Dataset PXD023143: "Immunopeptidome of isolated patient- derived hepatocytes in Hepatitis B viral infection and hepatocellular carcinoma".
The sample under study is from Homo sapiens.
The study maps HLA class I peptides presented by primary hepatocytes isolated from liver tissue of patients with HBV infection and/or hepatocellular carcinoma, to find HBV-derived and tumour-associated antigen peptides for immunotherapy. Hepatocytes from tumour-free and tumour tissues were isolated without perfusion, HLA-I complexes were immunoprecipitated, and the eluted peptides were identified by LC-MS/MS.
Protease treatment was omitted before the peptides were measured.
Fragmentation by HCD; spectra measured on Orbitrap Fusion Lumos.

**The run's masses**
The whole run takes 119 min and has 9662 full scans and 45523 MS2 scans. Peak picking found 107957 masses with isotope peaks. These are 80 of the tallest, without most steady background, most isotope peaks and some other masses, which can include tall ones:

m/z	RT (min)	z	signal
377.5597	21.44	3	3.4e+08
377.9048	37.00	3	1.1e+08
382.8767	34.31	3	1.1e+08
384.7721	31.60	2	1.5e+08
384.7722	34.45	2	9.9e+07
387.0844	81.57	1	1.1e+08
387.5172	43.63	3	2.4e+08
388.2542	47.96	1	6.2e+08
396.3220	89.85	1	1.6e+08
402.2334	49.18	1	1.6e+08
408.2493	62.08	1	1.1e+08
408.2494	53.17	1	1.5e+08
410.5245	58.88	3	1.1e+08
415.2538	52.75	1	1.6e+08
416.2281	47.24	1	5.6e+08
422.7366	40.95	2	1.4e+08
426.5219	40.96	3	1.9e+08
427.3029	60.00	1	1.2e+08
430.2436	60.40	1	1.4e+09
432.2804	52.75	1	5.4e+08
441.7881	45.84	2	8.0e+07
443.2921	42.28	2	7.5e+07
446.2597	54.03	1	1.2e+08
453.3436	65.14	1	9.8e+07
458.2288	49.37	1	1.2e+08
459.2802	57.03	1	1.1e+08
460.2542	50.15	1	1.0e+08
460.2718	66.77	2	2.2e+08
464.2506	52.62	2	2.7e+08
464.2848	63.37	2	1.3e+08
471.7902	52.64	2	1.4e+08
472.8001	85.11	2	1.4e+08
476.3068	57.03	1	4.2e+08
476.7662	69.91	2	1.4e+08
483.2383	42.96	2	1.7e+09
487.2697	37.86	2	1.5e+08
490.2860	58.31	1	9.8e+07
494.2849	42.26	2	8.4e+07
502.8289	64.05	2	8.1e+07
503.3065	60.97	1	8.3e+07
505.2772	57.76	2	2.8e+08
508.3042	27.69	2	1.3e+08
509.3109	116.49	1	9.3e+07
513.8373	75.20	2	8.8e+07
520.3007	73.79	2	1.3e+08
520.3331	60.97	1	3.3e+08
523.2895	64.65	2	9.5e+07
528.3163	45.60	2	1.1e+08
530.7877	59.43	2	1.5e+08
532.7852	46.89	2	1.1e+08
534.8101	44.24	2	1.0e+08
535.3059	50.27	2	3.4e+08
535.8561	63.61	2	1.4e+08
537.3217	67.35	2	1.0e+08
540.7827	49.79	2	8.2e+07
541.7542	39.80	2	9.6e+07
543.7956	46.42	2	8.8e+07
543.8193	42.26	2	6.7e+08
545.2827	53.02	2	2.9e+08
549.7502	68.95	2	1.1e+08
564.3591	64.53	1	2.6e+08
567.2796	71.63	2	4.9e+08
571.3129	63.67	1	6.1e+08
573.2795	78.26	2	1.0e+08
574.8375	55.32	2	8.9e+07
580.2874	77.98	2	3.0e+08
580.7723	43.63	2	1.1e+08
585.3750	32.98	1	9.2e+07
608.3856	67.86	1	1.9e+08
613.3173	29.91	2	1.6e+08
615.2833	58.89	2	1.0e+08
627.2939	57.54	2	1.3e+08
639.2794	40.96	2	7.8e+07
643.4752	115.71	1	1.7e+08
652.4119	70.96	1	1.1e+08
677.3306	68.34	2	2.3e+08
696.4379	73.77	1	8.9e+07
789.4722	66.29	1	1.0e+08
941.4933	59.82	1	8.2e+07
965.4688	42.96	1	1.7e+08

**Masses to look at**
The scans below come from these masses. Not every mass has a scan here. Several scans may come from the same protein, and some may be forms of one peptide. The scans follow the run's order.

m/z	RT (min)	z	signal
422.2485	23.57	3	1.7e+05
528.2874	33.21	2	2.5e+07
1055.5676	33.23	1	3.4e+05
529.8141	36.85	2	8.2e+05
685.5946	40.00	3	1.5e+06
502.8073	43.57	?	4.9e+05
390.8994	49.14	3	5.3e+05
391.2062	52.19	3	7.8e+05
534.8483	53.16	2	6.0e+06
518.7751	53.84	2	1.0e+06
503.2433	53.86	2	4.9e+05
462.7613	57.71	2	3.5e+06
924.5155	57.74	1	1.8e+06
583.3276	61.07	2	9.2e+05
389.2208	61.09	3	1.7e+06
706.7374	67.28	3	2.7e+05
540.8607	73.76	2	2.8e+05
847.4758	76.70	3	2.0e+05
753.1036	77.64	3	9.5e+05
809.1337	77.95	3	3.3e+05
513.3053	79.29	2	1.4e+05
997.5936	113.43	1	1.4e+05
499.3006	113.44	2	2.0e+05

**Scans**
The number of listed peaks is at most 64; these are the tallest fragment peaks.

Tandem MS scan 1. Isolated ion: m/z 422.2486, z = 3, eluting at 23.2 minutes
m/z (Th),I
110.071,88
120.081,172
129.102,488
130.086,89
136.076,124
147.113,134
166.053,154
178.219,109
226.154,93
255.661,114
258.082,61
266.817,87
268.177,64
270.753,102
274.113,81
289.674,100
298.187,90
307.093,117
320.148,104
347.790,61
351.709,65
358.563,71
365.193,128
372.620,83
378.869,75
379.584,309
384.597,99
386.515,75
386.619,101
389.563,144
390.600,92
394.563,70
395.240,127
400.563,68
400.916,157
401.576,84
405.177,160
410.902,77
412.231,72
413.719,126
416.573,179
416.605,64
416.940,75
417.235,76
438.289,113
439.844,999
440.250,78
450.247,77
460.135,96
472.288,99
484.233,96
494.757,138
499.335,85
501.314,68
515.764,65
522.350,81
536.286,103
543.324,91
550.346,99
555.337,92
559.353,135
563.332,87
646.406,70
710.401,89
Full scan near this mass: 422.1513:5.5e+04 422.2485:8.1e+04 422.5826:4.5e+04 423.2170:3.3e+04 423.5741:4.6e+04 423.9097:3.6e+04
Proposed peptides:
#1 KRAAQFLRKM[Oxidation]	90%
Protein: Cytoplasmic FMR1-interacting protein 1 (CYFIP1, Q7L576) (or a close relative)
Fragment assignments: 166.053 = y1; 450.247 = y3; 563.332 = y4; 710.401 = y5; 555.337 = b5; 351.709 = b6++; 550.346 = b9++; 499.335 = y4-CH4SO; 646.406 = y5-CH4SO; 268.177 = b2-NH3; 400.916 = parent-CH4SO+++; 416.573 = parent-NH3+++; 120.081 = immonium F

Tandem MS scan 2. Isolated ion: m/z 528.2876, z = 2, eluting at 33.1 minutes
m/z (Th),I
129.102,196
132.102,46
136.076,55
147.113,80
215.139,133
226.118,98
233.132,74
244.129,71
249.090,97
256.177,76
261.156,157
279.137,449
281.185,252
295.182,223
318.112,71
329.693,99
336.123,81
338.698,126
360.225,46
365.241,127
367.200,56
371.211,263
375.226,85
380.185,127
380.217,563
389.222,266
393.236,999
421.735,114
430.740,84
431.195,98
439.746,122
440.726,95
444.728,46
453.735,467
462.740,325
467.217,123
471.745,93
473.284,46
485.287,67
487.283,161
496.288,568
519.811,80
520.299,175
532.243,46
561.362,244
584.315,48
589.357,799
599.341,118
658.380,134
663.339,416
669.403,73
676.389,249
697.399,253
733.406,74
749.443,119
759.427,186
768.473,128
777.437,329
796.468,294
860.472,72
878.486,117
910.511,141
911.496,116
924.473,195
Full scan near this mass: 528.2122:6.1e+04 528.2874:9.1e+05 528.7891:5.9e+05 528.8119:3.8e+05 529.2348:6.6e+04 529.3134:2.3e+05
Proposed peptides:
#1 RVHPVSTM[Oxidation]I	99%
Protein: L-lactate dehydrogenase A chain (LDHA, P00338)
Fragment assignments: 132.102 = y1; 279.137 = y2; 380.185 = y3; 467.217 = y4; 663.339 = y6; 256.177 = b2; 393.236 = b3; 589.357 = b5; 295.182 = b5++; 676.389 = b6; 338.698 = b6++; 777.437 = b7; 389.222 = b7++; 924.473 = b8; 462.740 = b8++; 215.139 = y2-CH4SO; 599.341 = y6-CH4SO; 375.226 = b3-H2O; 658.380 = b6-H2O; 329.693 = b6-H2O++; 759.427 = b7-H2O; 380.217 = b7-H2O++; 860.472 = b8-CH4SO; 453.735 = b8-H2O++; 365.241 = a3; 561.362 = a5; 749.443 = a7; 496.288 = parent-CH4SO++; 249.090 = internal-TM[Oxidation]; 318.112 = internal-STM[Oxidation]-H2O; 336.123 = internal-STM[Oxidation]; 532.243 = internal-PVSTM[Oxidation]

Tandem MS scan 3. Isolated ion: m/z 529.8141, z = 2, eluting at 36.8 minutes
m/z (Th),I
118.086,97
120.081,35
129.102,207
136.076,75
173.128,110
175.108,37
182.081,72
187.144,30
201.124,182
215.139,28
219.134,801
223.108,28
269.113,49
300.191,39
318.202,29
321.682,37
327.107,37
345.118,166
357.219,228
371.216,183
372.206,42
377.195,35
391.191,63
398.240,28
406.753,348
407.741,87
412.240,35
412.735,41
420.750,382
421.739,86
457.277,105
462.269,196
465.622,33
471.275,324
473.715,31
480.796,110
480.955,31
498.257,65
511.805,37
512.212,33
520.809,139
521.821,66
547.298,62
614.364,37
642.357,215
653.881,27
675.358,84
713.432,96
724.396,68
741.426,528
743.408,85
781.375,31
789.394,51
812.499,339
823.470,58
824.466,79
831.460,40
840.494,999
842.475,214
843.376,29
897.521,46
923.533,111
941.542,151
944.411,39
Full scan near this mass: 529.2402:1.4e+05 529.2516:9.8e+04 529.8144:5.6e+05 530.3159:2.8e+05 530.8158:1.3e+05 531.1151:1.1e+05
Proposed peptides:
#1 KVREEVVTV	99%
Protein: Fibronectin (FN1, P02751)
Fragment assignments: 118.086 = y1; 219.134 = y2; 318.202 = y3; 675.358 = y6; 831.460 = y7; 642.357 = b5; 321.682 = b5++; 741.426 = b6; 371.216 = b6++; 840.494 = b7; 420.750 = b7++; 941.542 = b8; 471.275 = b8++; 201.124 = y2-H2O; 300.191 = y3-H2O; 724.396 = b6-NH3; 823.470 = b7-NH3; 412.240 = b7-NH3++; 923.533 = b8-H2O; 462.269 = b8-H2O++; 614.364 = a5; 713.432 = a6; 812.499 = a7; 520.809 = parent-H2O++

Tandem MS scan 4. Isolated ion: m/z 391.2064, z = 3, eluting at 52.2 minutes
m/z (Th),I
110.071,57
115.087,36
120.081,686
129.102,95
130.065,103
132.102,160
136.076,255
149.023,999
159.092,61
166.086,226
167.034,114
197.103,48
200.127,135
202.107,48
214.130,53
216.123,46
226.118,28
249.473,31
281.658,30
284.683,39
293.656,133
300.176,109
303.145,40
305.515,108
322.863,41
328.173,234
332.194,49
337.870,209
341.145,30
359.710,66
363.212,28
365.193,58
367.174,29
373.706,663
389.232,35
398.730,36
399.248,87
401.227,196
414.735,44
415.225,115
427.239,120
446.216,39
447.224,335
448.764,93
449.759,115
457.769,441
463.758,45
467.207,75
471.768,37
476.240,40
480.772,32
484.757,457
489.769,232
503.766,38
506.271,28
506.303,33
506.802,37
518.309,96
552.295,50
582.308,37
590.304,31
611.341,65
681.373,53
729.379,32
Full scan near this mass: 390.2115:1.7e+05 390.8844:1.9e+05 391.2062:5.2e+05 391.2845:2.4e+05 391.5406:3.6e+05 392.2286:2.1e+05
Proposed peptides:
#1 GRNVYRM[Oxidation]LF	99%
Protein: Protein Red (IK, Q13123)
Fragment assignments: 166.086 = y1; 582.308 = y4; 214.130 = b2; 328.173 = b3; 427.239 = b4; 590.304 = b5; 373.706 = b6++; 447.224 = b7++; 503.766 = b8++; 518.309 = y4-CH4SO; 681.373 = y5-CH4SO; 197.103 = b2-NH3; 729.379 = b6-NH3; 365.193 = b6-NH3++; 300.176 = a3; 399.248 = a4; 467.207 = internal-YRM[Oxidation]; 120.081 = immonium F; 136.076 = immonium Y

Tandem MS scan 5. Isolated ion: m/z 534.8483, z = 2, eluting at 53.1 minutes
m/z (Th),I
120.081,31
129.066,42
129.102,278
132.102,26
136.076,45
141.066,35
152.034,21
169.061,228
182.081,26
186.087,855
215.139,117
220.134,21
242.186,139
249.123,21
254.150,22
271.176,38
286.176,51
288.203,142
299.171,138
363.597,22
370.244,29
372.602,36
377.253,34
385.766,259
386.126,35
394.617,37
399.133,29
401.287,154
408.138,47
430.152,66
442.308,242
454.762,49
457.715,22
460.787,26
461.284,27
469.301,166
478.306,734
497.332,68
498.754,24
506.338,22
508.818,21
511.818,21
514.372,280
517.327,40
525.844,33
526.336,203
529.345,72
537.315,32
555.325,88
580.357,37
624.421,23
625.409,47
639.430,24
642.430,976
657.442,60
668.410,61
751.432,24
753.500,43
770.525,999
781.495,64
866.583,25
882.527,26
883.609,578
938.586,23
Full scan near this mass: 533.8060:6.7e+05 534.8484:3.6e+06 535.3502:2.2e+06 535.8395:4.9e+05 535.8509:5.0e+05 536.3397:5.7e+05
Proposed peptides:
#1 GQIKQIIRI	99%
Protein: Neurofibromin (NF1, P21359)
Fragment assignments: 132.102 = y1; 288.203 = y2; 401.287 = y3; 514.372 = y4; 642.430 = y5; 770.525 = y6; 385.766 = y6++; 883.609 = y7; 442.308 = y7++; 506.338 = y8++; 186.087 = b2; 299.171 = b3; 555.325 = b5; 668.410 = b6; 781.495 = b7; 469.301 = b8++; 625.409 = y5-NH3; 753.500 = y6-NH3; 377.253 = y6-NH3++; 866.583 = y7-NH3; 169.061 = b2-NH3; 537.315 = b5-H2O; 460.787 = b8-NH3++; 271.176 = a3; 525.844 = parent-H2O++; 526.336 = parent-NH3++; 242.186 = internal-IK; 370.244 = internal-QIK; 461.284 = b8-NH3++ isotope

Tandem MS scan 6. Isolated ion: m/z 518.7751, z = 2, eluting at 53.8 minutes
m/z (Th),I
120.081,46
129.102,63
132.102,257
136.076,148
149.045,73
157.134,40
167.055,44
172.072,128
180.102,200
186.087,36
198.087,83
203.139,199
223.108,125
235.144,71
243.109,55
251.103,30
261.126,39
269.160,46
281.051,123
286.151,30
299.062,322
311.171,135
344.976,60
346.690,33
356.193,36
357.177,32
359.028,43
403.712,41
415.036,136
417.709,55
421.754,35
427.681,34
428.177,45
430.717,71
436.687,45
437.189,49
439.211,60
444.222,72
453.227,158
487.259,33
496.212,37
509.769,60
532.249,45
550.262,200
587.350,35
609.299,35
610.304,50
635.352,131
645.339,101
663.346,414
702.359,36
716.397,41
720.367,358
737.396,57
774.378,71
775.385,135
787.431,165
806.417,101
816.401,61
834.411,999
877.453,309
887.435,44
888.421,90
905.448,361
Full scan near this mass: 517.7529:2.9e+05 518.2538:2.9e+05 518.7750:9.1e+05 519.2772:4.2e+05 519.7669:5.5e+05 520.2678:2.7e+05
Proposed peptides:
#1 ERTYLGNAL	99%
Protein: Fibronectin (FN1, P02751)
Fragment assignments: 132.102 = y1; 203.139 = y2; 286.151 = b2; 550.262 = b4; 663.346 = b5; 720.367 = b6; 834.411 = b7; 417.709 = b7++; 905.448 = b8; 453.227 = b8++; 356.193 = y4-H2O; 357.177 = y4-NH3; 532.249 = b4-H2O; 645.339 = b5-H2O; 702.359 = b6-H2O; 816.401 = b7-H2O; 887.435 = b8-H2O; 888.421 = b8-NH3; 444.222 = b8-H2O++; 635.352 = a5; 806.417 = a7; 877.453 = a8; 509.769 = parent-H2O++; 172.072 = internal-GN; 186.087 = internal-NA; 243.109 = internal-GNA; 136.076 = immonium Y

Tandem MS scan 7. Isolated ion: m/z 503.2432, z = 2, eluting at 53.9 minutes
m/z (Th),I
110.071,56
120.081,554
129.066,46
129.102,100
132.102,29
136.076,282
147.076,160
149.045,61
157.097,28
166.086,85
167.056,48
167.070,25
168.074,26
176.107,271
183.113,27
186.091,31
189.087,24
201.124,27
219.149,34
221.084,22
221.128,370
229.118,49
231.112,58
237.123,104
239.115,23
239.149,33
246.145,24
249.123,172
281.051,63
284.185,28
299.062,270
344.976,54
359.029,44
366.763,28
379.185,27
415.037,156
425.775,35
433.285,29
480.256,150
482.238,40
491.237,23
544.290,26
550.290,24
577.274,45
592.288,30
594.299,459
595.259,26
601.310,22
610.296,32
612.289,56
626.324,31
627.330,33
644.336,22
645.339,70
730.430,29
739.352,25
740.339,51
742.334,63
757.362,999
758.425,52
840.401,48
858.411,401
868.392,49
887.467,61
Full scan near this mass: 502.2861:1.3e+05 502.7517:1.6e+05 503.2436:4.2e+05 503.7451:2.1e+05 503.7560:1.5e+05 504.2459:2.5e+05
Proposed peptides:
#1 FTYNGRTF	99%
Protein: Fibronectin (FN1, P02751)
Fragment assignments: 166.086 = y1; 480.256 = y4; 594.299 = y5; 757.362 = y6; 379.185 = y6++; 858.411 = y7; 249.123 = b2; 739.352 = b6; 840.401 = b7; 577.274 = y5-NH3; 740.339 = y6-NH3; 231.112 = b2-H2O; 221.128 = a2; 491.237 = internal-YNGR; 120.081 = immonium F; 136.076 = immonium Y

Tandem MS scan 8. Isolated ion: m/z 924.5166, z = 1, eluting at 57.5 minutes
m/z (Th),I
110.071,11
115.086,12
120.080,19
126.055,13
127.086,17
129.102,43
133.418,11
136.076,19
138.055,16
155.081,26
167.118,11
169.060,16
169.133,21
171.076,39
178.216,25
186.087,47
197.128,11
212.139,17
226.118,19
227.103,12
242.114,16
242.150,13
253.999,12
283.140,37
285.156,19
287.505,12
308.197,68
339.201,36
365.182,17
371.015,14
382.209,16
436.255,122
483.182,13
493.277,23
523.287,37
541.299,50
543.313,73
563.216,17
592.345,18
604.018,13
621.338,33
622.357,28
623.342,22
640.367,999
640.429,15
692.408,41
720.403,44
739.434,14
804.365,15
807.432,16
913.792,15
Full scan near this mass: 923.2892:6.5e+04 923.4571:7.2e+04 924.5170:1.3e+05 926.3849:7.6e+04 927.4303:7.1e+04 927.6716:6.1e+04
Proposed peptides:
#1 GQVPPLQSV	99%
Protein: Arf-GAP domain and FG repeat-containing protein 2 (AGFG2, O95081)
Fragment assignments: 543.313 = y5; 640.367 = y6; 739.434 = y7; 186.087 = b2; 285.156 = b3; 382.209 = b4; 592.345 = b6; 720.403 = b7; 807.432 = b8; 622.357 = y6-H2O; 623.342 = y6-NH3; 365.182 = b4-NH3; 692.408 = a7; 169.133 = internal-VP-CO; 197.128 = internal-VP; 242.150 = internal-LQ; 308.197 = internal-PPL; 339.201 = internal-PLQ; 436.255 = internal-PPLQ; 523.287 = internal-PPLQS

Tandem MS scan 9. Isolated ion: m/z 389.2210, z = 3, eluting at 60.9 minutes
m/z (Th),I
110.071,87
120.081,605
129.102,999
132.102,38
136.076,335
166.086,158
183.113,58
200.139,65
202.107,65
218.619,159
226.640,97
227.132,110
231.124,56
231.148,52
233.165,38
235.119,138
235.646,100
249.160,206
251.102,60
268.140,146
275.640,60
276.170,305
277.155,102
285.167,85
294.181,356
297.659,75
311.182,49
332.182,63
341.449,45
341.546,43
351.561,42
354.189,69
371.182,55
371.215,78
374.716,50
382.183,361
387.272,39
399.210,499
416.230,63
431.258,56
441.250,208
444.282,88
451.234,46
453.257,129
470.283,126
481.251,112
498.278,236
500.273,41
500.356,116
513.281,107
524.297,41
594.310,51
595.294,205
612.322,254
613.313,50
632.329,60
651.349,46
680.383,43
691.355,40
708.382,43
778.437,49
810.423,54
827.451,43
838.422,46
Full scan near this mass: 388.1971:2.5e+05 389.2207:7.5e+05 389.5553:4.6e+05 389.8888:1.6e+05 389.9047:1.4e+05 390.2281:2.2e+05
Proposed peptides:
#1 QRNVNIFKF	99%
Protein: L-lactate dehydrogenase A chain (LDHA, P00338)
Fragment assignments: 166.086 = y1; 294.181 = y2; 441.250 = y3; 285.167 = b2; 399.210 = b3; 498.278 = b4; 612.322 = b5; 276.170 = y2-H2O; 277.155 = y2-NH3; 651.349 = y5-NH3; 268.140 = b2-NH3; 382.183 = b3-NH3; 481.251 = b4-NH3; 594.310 = b5-H2O; 595.294 = b5-NH3; 297.659 = b5-H2O++; 708.382 = b6-NH3; 371.215 = a3; 470.283 = a4; 120.081 = immonium F

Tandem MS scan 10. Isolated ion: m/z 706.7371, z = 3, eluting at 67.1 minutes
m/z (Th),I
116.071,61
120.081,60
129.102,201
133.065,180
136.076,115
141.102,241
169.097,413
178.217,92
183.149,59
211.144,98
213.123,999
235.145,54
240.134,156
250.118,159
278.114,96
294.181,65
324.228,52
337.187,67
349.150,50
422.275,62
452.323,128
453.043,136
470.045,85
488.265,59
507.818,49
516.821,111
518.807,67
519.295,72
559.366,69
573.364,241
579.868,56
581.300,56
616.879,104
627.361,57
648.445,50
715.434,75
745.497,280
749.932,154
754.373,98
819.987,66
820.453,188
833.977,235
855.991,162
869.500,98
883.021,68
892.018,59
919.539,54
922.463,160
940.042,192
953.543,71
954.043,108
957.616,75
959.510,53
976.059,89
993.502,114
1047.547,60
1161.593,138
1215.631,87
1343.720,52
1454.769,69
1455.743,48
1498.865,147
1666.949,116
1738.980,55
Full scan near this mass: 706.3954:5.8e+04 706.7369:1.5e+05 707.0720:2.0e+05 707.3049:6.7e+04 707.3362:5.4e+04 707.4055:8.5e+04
Proposed peptides:
#1 APAPAPEERIEPPVKPLLPP	90%
Protein: Adipocyte enhancer-binding protein 1 (AEBP1, Q8IUX7)
Fragment assignments: 116.071 = y1; 213.123 = y2; 957.616 = y9; 855.991 = y15++; 940.042 = y17++; 169.097 = b2; 240.134 = b3; 337.187 = b4; 1161.593 = b11; 581.300 = b11++; 1454.769 = b14; 953.543 = b18++; 422.275 = y8-NH3++; 141.102 = a2; 294.181 = internal-PPV; 324.228 = internal-PLL; 452.323 = internal-KPLL; 648.445 = internal-PVKPLL; 754.373 = internal-PEERIE; 954.043 = b18++ isotope

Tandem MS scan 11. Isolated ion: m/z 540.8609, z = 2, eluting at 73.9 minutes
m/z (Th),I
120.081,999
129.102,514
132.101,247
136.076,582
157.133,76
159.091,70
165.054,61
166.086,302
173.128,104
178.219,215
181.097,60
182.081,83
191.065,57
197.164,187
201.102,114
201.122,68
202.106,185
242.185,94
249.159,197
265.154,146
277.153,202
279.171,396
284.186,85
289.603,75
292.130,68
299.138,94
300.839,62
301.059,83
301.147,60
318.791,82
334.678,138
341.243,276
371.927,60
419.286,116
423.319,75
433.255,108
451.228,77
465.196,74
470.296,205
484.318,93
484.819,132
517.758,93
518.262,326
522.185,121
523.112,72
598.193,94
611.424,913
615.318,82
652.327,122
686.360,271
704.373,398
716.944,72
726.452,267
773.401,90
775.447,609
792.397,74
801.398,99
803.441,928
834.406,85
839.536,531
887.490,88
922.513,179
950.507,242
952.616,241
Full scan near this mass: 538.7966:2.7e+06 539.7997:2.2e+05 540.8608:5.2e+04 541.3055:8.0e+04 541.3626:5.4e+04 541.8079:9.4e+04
Proposed peptides:
#1 KLLDPLLRI	99%
Protein: Neurofibromin (NF1, P21359)
Fragment assignments: 132.101 = y1; 611.424 = y5; 726.452 = y6; 839.536 = y7; 952.616 = y8; 242.185 = b2; 470.296 = b4

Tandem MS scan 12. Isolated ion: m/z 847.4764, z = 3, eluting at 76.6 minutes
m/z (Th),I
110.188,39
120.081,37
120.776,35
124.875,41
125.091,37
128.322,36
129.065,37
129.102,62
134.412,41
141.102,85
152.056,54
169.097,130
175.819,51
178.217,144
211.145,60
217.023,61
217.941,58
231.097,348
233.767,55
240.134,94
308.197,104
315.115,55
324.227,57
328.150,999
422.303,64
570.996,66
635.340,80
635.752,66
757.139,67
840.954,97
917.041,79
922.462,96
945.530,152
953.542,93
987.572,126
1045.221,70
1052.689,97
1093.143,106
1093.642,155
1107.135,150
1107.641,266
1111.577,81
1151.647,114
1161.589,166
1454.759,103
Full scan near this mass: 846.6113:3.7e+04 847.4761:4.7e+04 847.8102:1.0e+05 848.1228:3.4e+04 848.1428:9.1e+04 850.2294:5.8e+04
Compared with scan 10, this peptide measures about 422.22 Da heavier. The peaks in common include scan 10's b2, b3, b11, b14 and b18++. Moved by the same mass: scan 10's y2 to 635.340 (y6 here).
Proposed peptides:
#1 APAPAPEERIEPPVKPLLPPLPPD	90%
Protein: Adipocyte enhancer-binding protein 1 (AEBP1, Q8IUX7)
Fragment assignments: 231.097 = y2; 328.150 = y3; 635.340 = y6; 169.097 = b2; 240.134 = b3; 1161.589 = b11; 1454.759 = b14; 953.542 = b18++; 1107.135 = b21++; 945.530 = y17-NH3++; 141.102 = a2; 211.145 = internal-PL; 308.197 = internal-LPP; 324.227 = internal-PLL; 1107.641 = b21++ isotope

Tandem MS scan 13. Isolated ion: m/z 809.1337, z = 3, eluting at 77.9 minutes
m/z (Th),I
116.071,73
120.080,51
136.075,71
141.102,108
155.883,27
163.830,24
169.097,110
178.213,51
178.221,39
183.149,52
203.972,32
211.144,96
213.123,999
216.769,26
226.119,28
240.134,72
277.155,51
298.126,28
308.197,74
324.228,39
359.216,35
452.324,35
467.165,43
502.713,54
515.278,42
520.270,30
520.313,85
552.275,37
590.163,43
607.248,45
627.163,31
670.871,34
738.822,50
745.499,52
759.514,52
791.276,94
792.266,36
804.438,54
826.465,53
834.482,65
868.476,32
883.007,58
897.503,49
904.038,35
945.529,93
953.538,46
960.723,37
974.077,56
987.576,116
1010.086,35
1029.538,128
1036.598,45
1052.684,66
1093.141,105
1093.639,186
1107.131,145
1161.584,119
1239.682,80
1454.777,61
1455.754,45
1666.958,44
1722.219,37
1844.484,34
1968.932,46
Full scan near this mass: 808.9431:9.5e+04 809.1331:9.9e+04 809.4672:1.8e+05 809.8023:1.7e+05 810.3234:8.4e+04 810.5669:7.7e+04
Against scan 12, this peptide measures about 115.03 Da lighter. The peaks in common include that scan's b2, b3, b11, b14, b18++ and b21++. Moved by the same mass: scan 12's y2 to 116.071 (y1 here), y3 to 213.123 (y2 here), y6 to 520.313 (y5 here).
Proposed peptides:
#1 APAPAPEERIEPPVKPLLPPLPP	90%
Protein: Adipocyte enhancer-binding protein 1 (AEBP1, Q8IUX7)
Fragment assignments: 116.071 = y1; 213.123 = y2; 520.313 = y5; 1093.639 = y20++; 169.097 = b2; 240.134 = b3; 1161.584 = b11; 1454.777 = b14; 953.538 = b18++; 1107.131 = b21++; 308.197 = y3-H2O; 1036.598 = y19-NH3++; 141.102 = a2; 183.149 = internal-PL-CO; 211.144 = internal-PL; 324.228 = internal-PLL; 452.324 = internal-KPLL

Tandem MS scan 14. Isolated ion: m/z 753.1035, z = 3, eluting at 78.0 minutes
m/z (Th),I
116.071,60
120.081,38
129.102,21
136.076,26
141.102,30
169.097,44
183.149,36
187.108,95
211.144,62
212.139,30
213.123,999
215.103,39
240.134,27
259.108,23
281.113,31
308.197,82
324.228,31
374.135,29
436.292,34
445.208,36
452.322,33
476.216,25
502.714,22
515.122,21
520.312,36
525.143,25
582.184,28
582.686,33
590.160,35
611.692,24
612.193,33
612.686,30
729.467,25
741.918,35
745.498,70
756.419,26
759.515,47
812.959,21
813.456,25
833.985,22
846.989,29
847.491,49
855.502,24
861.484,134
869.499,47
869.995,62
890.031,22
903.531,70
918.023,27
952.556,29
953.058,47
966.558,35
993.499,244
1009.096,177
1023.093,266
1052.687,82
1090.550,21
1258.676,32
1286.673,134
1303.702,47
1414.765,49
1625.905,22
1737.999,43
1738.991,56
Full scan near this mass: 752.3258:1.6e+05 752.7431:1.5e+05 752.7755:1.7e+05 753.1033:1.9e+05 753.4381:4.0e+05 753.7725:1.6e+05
Relative to scan 13, this peptide measures about 168.09 Da lighter. The peaks in common include that scan's b2, b3, y1, y2 and y5. Shifted by that mass, divided by the ion's charge: that scan's b11 to 993.499 (b9 here), b14 to 1286.673 (b12 here), b18++ to 869.499 (b16++ here), b21++ to 1023.093 (b19++ here).
Proposed peptides:
#1 APAPEERIEPPVKPLLPPLPP	99%
Protein: Adipocyte enhancer-binding protein 1 (AEBP1, Q8IUX7)
Fragment assignments: 116.071 = y1; 213.123 = y2; 520.312 = y5; 169.097 = b2; 240.134 = b3; 993.499 = b9; 1090.550 = b10; 1286.673 = b12; 1414.765 = b13; 756.419 = b14++; 812.959 = b15++; 1737.999 = b16; 869.499 = b16++; 918.023 = b17++; 966.558 = b18++; 1023.093 = b19++; 308.197 = y3-H2O; 952.556 = y17-NH3++; 141.102 = a2; 212.139 = a3; 1258.676 = a12; 183.149 = internal-PL-CO; 211.144 = internal-PL; 324.228 = internal-PLL; 452.322 = internal-KPLL; 813.456 = b15++ isotope; 869.995 = b16++ isotope; 953.058 = y17-NH3++ isotope; 1738.991 = b16 isotope

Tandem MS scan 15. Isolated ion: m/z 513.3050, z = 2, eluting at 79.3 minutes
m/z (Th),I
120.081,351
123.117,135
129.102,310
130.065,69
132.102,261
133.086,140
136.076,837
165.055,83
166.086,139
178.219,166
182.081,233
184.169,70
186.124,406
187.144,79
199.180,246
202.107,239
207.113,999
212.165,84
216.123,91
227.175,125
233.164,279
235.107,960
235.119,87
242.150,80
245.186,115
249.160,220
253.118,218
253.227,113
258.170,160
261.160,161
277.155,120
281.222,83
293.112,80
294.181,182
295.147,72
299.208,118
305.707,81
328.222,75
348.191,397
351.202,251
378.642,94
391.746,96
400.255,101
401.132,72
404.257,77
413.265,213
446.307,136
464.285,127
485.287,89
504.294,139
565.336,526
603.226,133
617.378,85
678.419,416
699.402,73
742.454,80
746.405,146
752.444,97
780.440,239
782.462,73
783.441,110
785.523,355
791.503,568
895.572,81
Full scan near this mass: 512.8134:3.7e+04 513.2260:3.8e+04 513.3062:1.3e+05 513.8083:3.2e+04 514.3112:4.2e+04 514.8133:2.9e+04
Proposed peptides:
#1 AYLITLGKF	50%
#2 AYLLTLGKF	50%
Leucine and isoleucine cannot be told apart here.
Protein: Cytoplasmic FMR1-interacting protein 1 (CYFIP1, Q7L576) (or a close relative)
Fragment assignments for the first candidate: 166.086 = y1; 294.181 = y2; 351.202 = y3; 464.285 = y4; 565.336 = y5; 678.419 = y6; 791.503 = y7; 235.107 = b2; 348.191 = b3; 277.155 = y2-NH3; 207.113 = a2; 186.124 = internal-GK; 199.180 = internal-LI-CO; 227.175 = internal-LI; 299.208 = internal-LGK; 328.222 = internal-LIT; 400.255 = internal-TLGK; 120.081 = immonium F; 136.076 = immonium Y

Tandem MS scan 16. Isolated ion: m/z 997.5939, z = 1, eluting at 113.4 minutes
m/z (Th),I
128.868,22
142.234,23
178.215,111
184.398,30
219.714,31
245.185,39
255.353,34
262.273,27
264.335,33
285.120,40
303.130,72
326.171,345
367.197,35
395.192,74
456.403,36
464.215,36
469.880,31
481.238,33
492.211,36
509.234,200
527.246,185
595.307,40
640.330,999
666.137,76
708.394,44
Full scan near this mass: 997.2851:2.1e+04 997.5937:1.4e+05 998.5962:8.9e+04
Proposed peptides:
#1 [Gln->pyro-Glu]-QLTSNLLLI	98%
Protein: Hypoxia-inducible factor 1-alpha inhibitor (HIF1AN, Q9NWT6)
Fragment assignments: 245.185 = y2; 326.171 = b3; 527.246 = b5; 640.330 = b6; 395.192 = b4-H2O; 509.234 = b5-H2O; 285.120 = internal-TSN-H2O; 303.130 = internal-TSN

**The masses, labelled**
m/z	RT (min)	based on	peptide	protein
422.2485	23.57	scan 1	KRAAQFLRKM[Oxidation]	CYFIP1 (or a close relative)
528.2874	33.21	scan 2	RVHPVSTM[Oxidation]I	LDHA
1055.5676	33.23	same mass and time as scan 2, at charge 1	RVHPVSTM[Oxidation]I	LDHA
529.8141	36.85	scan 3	KVREEVVTV	FN1
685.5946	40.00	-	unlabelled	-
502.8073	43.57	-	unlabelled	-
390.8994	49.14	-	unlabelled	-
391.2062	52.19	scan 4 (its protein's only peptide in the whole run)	GRNVYRM[Oxidation]LF	IK (rests on one peptide)
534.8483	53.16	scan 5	GQIKQIIRI	NF1
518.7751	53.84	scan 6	ERTYLGNAL	FN1
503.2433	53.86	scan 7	FTYNGRTF	FN1
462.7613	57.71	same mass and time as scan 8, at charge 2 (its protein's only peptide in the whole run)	GQVPPLQSV	AGFG2 (rests on one peptide)
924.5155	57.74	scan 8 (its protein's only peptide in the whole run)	GQVPPLQSV	AGFG2 (rests on one peptide)
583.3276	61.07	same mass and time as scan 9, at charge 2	QRNVNIFKF	LDHA
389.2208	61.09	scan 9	QRNVNIFKF	LDHA
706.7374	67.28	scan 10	APAPAPEERIEPPVKPLLPP	AEBP1
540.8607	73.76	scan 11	KLLDPLLRI	NF1
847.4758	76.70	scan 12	APAPAPEERIEPPVKPLLPPLPPD	AEBP1
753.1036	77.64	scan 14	APAPEERIEPPVKPLLPPLPP	AEBP1
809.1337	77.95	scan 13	APAPAPEERIEPPVKPLLPPLPP	AEBP1
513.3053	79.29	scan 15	AYLITLGKF (I or L uncertain)	CYFIP1 (or a close relative)
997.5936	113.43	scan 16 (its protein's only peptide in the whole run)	[Gln->pyro-Glu]-QLTSNLLLI	HIF1AN (rests on one peptide)
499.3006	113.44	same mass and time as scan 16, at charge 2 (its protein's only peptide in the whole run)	[Gln->pyro-Glu]-QLTSNLLLI	HIF1AN (rests on one peptide)

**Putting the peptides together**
- Scans 1 and 15: 2 peptides of Cytoplasmic FMR1-interacting protein 1 (CYFIP1, Q7L576). These scans cover residues 156-164 and 189-198 of its 1253 residues. Each could also come from a close relative.
- Scans 2 and 9: 2 peptides of L-lactate dehydrogenase A chain (LDHA, P00338). These scans cover residues 111-119 and 269-277 of its 332 residues.
- Scans 3, 6 and 7: 3 peptides of Fibronectin (FN1, P02751). These scans cover residues 66-74, 364-371 and 2273-2281 of its 2477 residues.
- Scans 5 and 11: 2 peptides of Neurofibromin (NF1, P21359). These scans cover residues 1299-1307 and 2262-2270 of its 2839 residues.
- Scans 10, 12, 13 and 14: 4 peptides of Adipocyte enhancer-binding protein 1 (AEBP1, Q8IUX7). These scans cover residues 278-301 of its 1158 residues.